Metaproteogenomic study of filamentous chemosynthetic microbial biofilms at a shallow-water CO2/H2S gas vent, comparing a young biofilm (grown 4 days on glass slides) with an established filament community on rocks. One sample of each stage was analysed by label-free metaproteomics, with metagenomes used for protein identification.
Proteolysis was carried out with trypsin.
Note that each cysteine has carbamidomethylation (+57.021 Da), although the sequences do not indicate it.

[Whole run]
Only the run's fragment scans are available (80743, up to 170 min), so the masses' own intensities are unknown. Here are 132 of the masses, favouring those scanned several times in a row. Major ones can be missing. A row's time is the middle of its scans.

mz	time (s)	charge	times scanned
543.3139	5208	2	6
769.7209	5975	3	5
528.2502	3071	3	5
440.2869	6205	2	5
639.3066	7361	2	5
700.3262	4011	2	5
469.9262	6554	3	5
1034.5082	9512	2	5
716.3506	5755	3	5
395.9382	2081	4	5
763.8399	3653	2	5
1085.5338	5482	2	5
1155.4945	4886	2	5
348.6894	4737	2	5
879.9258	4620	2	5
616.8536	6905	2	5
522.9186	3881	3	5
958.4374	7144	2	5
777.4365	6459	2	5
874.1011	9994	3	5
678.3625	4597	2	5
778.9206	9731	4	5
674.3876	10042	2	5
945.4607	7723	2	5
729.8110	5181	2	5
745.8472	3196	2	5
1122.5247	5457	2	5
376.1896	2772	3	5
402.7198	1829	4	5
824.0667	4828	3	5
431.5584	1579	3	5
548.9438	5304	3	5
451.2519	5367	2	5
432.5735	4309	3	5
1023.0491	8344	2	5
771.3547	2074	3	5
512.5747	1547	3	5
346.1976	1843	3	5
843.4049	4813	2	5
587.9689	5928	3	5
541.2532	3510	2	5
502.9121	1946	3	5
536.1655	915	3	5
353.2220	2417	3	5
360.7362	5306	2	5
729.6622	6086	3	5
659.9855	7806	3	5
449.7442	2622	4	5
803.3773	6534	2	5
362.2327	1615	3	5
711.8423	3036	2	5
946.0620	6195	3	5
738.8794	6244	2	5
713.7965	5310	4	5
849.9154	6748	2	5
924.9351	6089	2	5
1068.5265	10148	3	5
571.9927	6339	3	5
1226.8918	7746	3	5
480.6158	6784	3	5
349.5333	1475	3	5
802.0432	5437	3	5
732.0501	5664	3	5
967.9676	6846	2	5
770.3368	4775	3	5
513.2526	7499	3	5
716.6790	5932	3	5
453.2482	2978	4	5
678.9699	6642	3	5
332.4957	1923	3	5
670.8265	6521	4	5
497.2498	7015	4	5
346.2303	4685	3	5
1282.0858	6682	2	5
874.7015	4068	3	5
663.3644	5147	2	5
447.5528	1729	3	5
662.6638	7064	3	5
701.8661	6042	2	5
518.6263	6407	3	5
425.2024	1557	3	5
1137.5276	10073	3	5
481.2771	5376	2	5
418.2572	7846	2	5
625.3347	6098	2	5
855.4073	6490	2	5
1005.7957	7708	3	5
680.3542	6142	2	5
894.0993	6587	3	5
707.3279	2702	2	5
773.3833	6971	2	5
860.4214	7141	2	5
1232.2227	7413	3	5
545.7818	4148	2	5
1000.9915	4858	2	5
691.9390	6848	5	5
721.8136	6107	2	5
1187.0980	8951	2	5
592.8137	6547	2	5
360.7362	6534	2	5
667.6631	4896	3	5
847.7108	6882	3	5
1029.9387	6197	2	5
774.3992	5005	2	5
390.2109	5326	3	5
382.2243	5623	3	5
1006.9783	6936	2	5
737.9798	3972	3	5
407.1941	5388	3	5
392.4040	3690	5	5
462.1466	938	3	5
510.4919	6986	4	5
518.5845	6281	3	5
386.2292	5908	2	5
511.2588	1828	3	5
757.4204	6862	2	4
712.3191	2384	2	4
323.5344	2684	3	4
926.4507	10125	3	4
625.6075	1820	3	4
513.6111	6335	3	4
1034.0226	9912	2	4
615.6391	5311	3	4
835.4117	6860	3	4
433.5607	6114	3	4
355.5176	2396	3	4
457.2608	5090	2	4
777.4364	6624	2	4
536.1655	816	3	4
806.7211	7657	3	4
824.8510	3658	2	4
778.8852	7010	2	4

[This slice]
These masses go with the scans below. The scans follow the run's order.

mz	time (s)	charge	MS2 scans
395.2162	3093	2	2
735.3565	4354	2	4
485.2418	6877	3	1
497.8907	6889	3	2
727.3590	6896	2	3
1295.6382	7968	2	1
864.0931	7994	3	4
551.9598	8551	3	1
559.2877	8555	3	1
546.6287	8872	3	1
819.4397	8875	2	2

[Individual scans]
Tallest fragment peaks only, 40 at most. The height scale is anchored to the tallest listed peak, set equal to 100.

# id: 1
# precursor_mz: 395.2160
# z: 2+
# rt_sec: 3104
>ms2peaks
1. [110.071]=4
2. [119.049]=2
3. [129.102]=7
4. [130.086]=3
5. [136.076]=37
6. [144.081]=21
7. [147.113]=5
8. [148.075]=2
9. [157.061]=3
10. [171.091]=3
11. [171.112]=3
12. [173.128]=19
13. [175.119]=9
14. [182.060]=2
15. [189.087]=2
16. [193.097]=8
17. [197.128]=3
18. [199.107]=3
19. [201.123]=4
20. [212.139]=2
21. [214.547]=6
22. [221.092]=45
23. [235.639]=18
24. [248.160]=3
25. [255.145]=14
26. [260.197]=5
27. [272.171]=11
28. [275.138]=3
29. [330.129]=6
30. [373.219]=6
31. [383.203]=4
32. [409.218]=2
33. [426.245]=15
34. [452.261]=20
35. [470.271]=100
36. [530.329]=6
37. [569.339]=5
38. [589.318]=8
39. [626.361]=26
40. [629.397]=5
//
Assignment: YGVPTPR (firm, 99%)
Ions assigned:
175.119	y1 +R
272.171	y2 +P
373.219	y3 +T
470.271	y4 +P
235.639	y4++
569.339	y5 +V
626.361	y6 +G
221.092	b2 +YG
255.145	y2-NH3
452.261	y4-H2O
193.097	a2
171.112	int. PT-CO
197.128	int. VP
199.107	int. PT
136.076	imm Y

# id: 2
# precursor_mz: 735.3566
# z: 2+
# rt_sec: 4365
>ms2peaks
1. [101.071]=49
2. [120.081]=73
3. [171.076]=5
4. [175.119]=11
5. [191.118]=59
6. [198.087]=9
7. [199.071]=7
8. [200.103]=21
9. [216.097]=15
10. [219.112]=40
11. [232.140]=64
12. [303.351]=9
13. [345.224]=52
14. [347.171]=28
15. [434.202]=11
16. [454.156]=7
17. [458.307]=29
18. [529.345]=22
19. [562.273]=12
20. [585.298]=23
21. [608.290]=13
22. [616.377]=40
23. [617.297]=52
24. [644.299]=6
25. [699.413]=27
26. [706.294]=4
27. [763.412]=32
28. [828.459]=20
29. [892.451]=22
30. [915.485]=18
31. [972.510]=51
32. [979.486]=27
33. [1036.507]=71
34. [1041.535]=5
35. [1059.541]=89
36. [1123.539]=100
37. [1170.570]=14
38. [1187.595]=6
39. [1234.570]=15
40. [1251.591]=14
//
Assignment: FAQSGSEM(+15.99)SALLGR (firm, 99%)
Ions assigned:
175.119	y1 +R
232.140	y2 +G
345.224	y3 +L
458.307	y4 +L
529.345	y5 +A
616.377	y6 +S
763.412	y7 +M(+15.99)
892.451	y8 +E
979.486	y9 +S
1036.507	y10 +G
1123.539	y11 +S
562.273	y11++
1251.591	y12 +Q
219.112	b2 +FA
347.171	b3 +Q
434.202	b4 +S
699.413	y7-CH4SO
828.459	y8-CH4SO
915.485	y9-CH4SO
972.510	y10-CH4SO
1059.541	y11-CH4SO
1187.595	y12-CH4SO
1234.570	y12-NH3
617.297	y12-H2O++
191.118	a2
198.087	int. QS-H2O
200.103	int. AQ
216.097	int. QS
101.071	imm Q
120.081	imm F

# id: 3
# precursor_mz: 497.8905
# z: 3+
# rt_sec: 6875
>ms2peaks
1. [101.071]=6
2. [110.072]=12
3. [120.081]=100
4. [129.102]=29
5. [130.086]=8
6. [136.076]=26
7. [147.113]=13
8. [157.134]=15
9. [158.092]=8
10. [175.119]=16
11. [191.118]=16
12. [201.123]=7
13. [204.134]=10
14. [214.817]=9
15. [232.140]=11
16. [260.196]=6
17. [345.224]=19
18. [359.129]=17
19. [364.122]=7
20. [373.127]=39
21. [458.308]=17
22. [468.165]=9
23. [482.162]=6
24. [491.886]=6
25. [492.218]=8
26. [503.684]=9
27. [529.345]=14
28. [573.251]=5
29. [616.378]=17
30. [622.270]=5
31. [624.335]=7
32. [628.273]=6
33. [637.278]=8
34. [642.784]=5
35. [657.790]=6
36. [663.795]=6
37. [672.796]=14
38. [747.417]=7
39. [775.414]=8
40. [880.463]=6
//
Compared with scan 2, the neutral mass is about 21.95 Da heavier. Shared peaks include that scan's y1, y2, y3, y4, y5 and y6. Shifted by that mass, divided by the ion's charge: that scan's y11++ to 573.251.
Assignment: FAQSGSEMSALLGR and a calcium ion in place of two protons (+37.947 Da), position not fixed by the fragments (good, 90%)
Ions assigned:
175.119	y1 +R
232.140	y2 +G
345.224	y3 +L
458.308	y4 +L
529.345	y5 +A
616.378	y6 +S
747.417	y7 +M
573.251	y11++
637.278	y12++ +Q
672.796	y13++ +A
158.092	y1-NH3
628.273	y12-H2O++
663.795	y13-H2O++
191.118	a2
491.886	parent-H2O+++
492.218	parent-NH3+++
101.071	imm Q
120.081	imm F

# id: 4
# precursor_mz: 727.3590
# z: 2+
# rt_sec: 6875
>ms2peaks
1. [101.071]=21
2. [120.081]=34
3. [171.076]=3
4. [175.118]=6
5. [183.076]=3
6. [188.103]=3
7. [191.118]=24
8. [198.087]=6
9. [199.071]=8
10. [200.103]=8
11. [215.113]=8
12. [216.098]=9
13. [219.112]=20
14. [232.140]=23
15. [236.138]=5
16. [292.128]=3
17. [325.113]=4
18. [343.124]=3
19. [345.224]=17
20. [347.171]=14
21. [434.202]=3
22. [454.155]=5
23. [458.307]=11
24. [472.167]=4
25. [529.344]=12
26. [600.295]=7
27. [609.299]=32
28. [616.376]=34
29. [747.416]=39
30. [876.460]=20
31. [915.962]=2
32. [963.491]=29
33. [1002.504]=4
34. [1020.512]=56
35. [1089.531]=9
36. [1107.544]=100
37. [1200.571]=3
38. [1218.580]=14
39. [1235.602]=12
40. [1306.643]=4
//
Compared with scan 2, this peptide measures about 16.00 Da lighter. Recurring here: scan 2's b3, b4, y1, y2, y3, y4, y5 and y6. Moved by the same mass: scan 2's y7 to 747.416, y8 to 876.460, y9 to 963.491, y10 to 1020.512, y11 to 1107.544.
Assignment: FAQSGSEMSALLGR (firm, 99%)
Ions assigned:
175.118	y1 +R
232.140	y2 +G
345.224	y3 +L
458.307	y4 +L
529.344	y5 +A
616.376	y6 +S
747.416	y7 +M
876.460	y8 +E
963.491	y9 +S
1020.512	y10 +G
1107.544	y11 +S
1235.602	y12 +Q
1306.643	y13 +A
219.112	b2 +FA
347.171	b3 +Q
434.202	b4 +S
215.113	y2-NH3
1002.504	y10-H2O
1089.531	y11-H2O
1218.580	y12-NH3
609.299	y12-H2O++
191.118	a2
188.103	int. QS-CO
198.087	int. QS-H2O
200.103	int. AQ
216.098	int. QS
101.071	imm Q
120.081	imm F

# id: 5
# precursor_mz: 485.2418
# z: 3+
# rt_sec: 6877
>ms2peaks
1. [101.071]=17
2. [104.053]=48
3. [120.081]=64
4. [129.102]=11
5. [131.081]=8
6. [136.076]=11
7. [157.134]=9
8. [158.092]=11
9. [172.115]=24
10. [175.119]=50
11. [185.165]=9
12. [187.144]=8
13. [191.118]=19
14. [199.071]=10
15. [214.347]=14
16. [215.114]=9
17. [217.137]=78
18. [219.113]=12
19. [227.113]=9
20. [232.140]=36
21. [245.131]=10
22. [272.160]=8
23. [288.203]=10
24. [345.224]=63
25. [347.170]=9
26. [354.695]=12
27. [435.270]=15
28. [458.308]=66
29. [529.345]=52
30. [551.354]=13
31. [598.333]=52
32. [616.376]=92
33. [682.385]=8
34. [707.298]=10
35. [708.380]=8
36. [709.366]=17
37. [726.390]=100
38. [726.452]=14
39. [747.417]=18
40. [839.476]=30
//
The same neutral mass as scan 4, in a different charge state and at about the same time. Recurring here: scan 4's b3, y1, y2, y3, y4, y5, y6 and y7.
Assignment: FAQSGSEMSALLGR (firm, 99%)
Ions assigned:
175.119	y1 +R
232.140	y2 +G
345.224	y3 +L
458.308	y4 +L
529.345	y5 +A
616.376	y6 +S
747.417	y7 +M
219.113	b2 +FA
347.170	b3 +Q
707.298	b7
158.092	y1-NH3
215.114	y2-NH3
191.118	a2
272.160	int. SAL
101.071	imm Q
104.053	imm M
120.081	imm F

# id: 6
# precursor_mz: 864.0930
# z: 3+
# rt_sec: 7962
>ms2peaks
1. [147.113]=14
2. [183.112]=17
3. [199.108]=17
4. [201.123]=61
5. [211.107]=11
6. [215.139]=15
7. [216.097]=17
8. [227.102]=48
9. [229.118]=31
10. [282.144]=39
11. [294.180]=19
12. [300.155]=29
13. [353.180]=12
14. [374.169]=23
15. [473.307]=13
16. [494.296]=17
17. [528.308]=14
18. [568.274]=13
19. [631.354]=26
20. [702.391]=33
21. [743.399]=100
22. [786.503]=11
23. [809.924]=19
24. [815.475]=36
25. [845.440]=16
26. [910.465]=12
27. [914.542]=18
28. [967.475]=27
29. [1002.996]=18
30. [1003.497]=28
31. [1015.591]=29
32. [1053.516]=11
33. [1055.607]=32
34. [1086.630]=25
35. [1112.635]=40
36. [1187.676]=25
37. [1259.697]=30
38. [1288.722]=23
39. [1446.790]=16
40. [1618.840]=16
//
Assignment: EVAANTADEAGDGTTTATVLAHSIFK (firm, 99%)
Ions assigned:
147.113	y1 +K
294.180	y2 +F
494.296	y4 +SI
631.354	y5 +H
702.391	y6 +A
815.475	y7 +L
914.542	y8 +V
1015.591	y9 +T
1086.630	y10 +A
1187.676	y11 +T
1288.722	y12 +T
1446.790	y14 +GT
1618.840	y16 +GD
809.924	y16++
845.440	y17++ +A
967.475	y19++ +DE
1002.996	y20++ +A
1053.516	y21++ +T
229.118	b2 +EV
300.155	b3 +A
211.107	b2-H2O
282.144	b3-H2O
353.180	b4-H2O
568.274	b6-H2O
201.123	a2
216.097	int. NT
1003.497	y20++ isotope

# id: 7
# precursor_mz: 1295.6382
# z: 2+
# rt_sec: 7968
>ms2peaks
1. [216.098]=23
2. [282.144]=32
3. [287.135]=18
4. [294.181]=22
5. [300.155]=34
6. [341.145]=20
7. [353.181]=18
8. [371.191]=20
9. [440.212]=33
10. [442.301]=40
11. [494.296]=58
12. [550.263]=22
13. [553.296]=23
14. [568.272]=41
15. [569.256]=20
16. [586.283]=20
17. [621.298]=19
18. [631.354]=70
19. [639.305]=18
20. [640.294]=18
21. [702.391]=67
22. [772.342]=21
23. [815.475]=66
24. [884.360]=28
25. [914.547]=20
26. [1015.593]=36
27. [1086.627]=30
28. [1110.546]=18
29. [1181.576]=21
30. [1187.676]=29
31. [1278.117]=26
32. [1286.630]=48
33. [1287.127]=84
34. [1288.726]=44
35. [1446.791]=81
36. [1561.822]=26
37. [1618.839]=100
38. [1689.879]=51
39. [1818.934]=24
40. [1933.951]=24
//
The same neutral mass as scan 6, in a different charge state and at about the same time. Recurring here: scan 6's y7, y8, y9, y10, y11, y12, y14 and y16.
Assignment: EVAANTADEAGDGTTTATVLAHSIFK (firm, 99%)
Ions assigned:
294.181	y2 +FK
494.296	y4 +SI
631.354	y5 +H
702.391	y6 +A
815.475	y7 +L
914.547	y8 +V
1015.593	y9 +T
1086.627	y10 +A
1187.676	y11 +T
1288.726	y12 +T
1446.791	y14 +GT
1561.822	y15 +D
1618.839	y16 +G
1689.879	y17 +A
1818.934	y18 +E
1933.951	y19 +D
1110.546	y22++ +NTA
1181.576	y24++ +AA
300.155	b3 +EVA
371.191	b4 +A
586.283	b6 +NT
772.342	b8 +AD
282.144	b3-H2O
353.181	b4-H2O
568.272	b6-H2O
569.256	b6-NH3
639.305	b7-H2O
640.294	b7-NH3
884.360	b9-NH3
1286.630	parent-H2O++
1287.127	parent-NH3++
216.098	int. NT
287.135	int. ANT

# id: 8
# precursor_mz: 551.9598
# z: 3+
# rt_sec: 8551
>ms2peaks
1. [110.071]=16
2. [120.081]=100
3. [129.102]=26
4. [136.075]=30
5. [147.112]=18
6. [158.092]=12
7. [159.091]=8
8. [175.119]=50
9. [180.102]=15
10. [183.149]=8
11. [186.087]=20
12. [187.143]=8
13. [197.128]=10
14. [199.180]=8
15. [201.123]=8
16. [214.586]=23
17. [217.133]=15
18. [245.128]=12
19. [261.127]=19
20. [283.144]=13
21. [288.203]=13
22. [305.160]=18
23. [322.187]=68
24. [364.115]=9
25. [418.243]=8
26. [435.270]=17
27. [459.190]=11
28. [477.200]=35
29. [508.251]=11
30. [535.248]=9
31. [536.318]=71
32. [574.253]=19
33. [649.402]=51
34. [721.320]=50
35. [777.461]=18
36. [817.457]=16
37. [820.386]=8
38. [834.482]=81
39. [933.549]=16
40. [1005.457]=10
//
Assignment: IM(+15.99)TDPFVGQLTFIR (firm, 99%)
Ions assigned:
175.119	y1 +R
288.203	y2 +I
435.270	y3 +F
536.318	y4 +T
649.402	y5 +L
777.461	y6 +Q
834.482	y7 +G
933.549	y8 +V
261.127	b2 +IM(+15.99)
477.200	b4 +TD
574.253	b5 +P
721.320	b6 +F
820.386	b7 +V
158.092	y1-NH3
418.243	y3-NH3
817.457	y7-NH3
197.128	b2-CH4SO
459.190	b4-H2O
186.087	int. GQ
217.133	int. PF-CO
245.128	int. PF
364.115	int. M(+15.99)TD
120.081	imm F

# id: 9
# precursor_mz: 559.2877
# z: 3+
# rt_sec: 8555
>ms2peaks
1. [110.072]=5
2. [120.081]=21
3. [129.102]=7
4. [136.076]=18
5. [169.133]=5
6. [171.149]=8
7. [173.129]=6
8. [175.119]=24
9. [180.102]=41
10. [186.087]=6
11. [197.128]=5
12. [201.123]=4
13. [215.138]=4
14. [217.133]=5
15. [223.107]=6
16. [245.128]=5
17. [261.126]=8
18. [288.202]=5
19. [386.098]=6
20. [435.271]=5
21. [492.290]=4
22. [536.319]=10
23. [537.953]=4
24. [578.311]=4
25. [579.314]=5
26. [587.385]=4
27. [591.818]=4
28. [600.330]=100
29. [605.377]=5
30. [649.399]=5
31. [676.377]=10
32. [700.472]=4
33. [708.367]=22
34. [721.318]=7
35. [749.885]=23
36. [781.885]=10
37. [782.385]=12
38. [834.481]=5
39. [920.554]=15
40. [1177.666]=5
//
Against scan 8, this peptide measures about 21.98 Da heavier. The peaks in common include that scan's b2, y1, y2, y3, y4, y5 and y7.
Assignment: IM(+15.99)TDPFVGQLTFIR, carrying a sodium ion in place of a proton (+21.982 Da) at an undetermined site (good, 90%)
Ions assigned:
175.119	y1 +R
288.202	y2 +I
435.271	y3 +F
536.319	y4 +T
649.399	y5 +L
834.481	y7 +GQ
1177.666	y10 +PFV
708.367	y12++ +TD(+21.98)
781.885	y13++ +M(+15.99)
261.126	b2 +IM(+15.99)
749.885	y13-CH4SO++
197.128	b2-CH4SO
537.953	parent-CH4SO+++
386.098	int. M(+15.99)TD(+21.98)
120.081	imm F
782.385	y13++ isotope

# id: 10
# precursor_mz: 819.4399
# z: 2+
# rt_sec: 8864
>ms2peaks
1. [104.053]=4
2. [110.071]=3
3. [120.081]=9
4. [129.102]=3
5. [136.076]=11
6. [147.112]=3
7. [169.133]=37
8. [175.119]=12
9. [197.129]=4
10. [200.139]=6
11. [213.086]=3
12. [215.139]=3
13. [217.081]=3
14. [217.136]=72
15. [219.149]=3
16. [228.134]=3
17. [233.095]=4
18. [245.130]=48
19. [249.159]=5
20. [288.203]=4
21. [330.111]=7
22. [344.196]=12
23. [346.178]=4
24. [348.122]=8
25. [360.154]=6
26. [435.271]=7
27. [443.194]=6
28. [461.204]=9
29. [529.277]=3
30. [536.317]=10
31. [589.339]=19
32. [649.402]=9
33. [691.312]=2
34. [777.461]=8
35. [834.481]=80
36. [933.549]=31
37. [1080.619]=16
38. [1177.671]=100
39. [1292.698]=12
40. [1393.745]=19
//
Compared with scan 8, this peptide measures about 15.99 Da lighter. Shared peaks include that scan's y1, y2, y3, y4, y5, y6, y7 and y8. Shifted by that mass: that scan's b2 to 245.130, b4 to 461.204.
Assignment: IMTDPFVGQLTFIR (firm, 99%)
Ions assigned:
175.119	y1 +R
288.203	y2 +I
435.271	y3 +F
536.317	y4 +T
649.402	y5 +L
777.461	y6 +Q
834.481	y7 +G
933.549	y8 +V
1080.619	y9 +F
1177.671	y10 +P
589.339	y10++
1292.698	y11 +D
1393.745	y12 +T
245.130	b2 +IM
346.178	b3 +T
461.204	b4 +D
443.194	b4-H2O
217.136	a2
197.129	int. LT-H2O
213.086	int. DP
215.139	int. LT
217.081	int. TD
233.095	int. MT
330.111	int. MTD-H2O
344.196	int. PFV
348.122	int. MTD
360.154	int. DPF
529.277	int. PFVGQ
104.053	imm M
120.081	imm F

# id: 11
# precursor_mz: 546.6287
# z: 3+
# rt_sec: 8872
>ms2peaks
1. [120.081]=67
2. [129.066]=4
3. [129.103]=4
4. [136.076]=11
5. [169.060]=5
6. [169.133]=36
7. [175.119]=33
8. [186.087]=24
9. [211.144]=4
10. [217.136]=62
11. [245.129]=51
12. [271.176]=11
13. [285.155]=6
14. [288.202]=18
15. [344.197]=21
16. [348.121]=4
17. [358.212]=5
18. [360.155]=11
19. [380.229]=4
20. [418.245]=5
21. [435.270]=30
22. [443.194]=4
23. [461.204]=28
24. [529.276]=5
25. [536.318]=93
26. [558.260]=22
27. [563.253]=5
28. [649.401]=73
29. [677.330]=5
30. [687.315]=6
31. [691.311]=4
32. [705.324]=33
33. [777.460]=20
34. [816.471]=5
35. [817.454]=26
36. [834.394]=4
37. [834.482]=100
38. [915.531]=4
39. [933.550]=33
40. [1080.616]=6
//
The same neutral mass as scan 10, in a different charge state and at about the same time. The peaks in common include scan 10's y2, y3, y4, y5, y6, y7, y8 and y9.
Assignment: IMTDPFVGQLTFIR (firm, 99%)
Ions assigned:
175.119	y1 +R
288.202	y2 +I
435.270	y3 +F
536.318	y4 +T
649.401	y5 +L
777.460	y6 +Q
834.482	y7 +G
933.550	y8 +V
1080.616	y9 +F
245.129	b2 +IM
461.204	b4 +TD
558.260	b5 +P
705.324	b6 +F
271.176	y2-NH3
418.245	y3-NH3
380.229	y6-H2O++
816.471	y7-H2O
817.454	y7-NH3
915.531	y8-H2O
443.194	b4-H2O
687.315	b6-H2O
217.136	a2
677.330	a6
186.087	int. GQ
285.155	int. VGQ
344.197	int. PFV
348.121	int. MTD
360.155	int. DPF
529.276	int. PFVGQ
120.081	imm F

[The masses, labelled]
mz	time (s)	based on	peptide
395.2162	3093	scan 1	YGVPTPR
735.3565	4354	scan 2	FAQSGSEM(+15.99)SALLGR
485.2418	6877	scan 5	FAQSGSEMSALLGR
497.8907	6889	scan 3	FAQSGSEMSALLGR + a calcium ion in place of two protons (+37.947 Da) (site open)
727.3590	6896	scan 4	FAQSGSEMSALLGR
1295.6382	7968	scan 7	EVAANTADEAGDGTTTATVLAHSIFK
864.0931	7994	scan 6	EVAANTADEAGDGTTTATVLAHSIFK
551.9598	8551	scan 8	IM(+15.99)TDPFVGQLTFIR
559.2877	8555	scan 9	IM(+15.99)TDPFVGQLTFIR plus a sodium ion in place of a proton (+21.982 Da), site not determined
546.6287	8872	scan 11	IMTDPFVGQLTFIR
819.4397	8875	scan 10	IMTDPFVGQLTFIR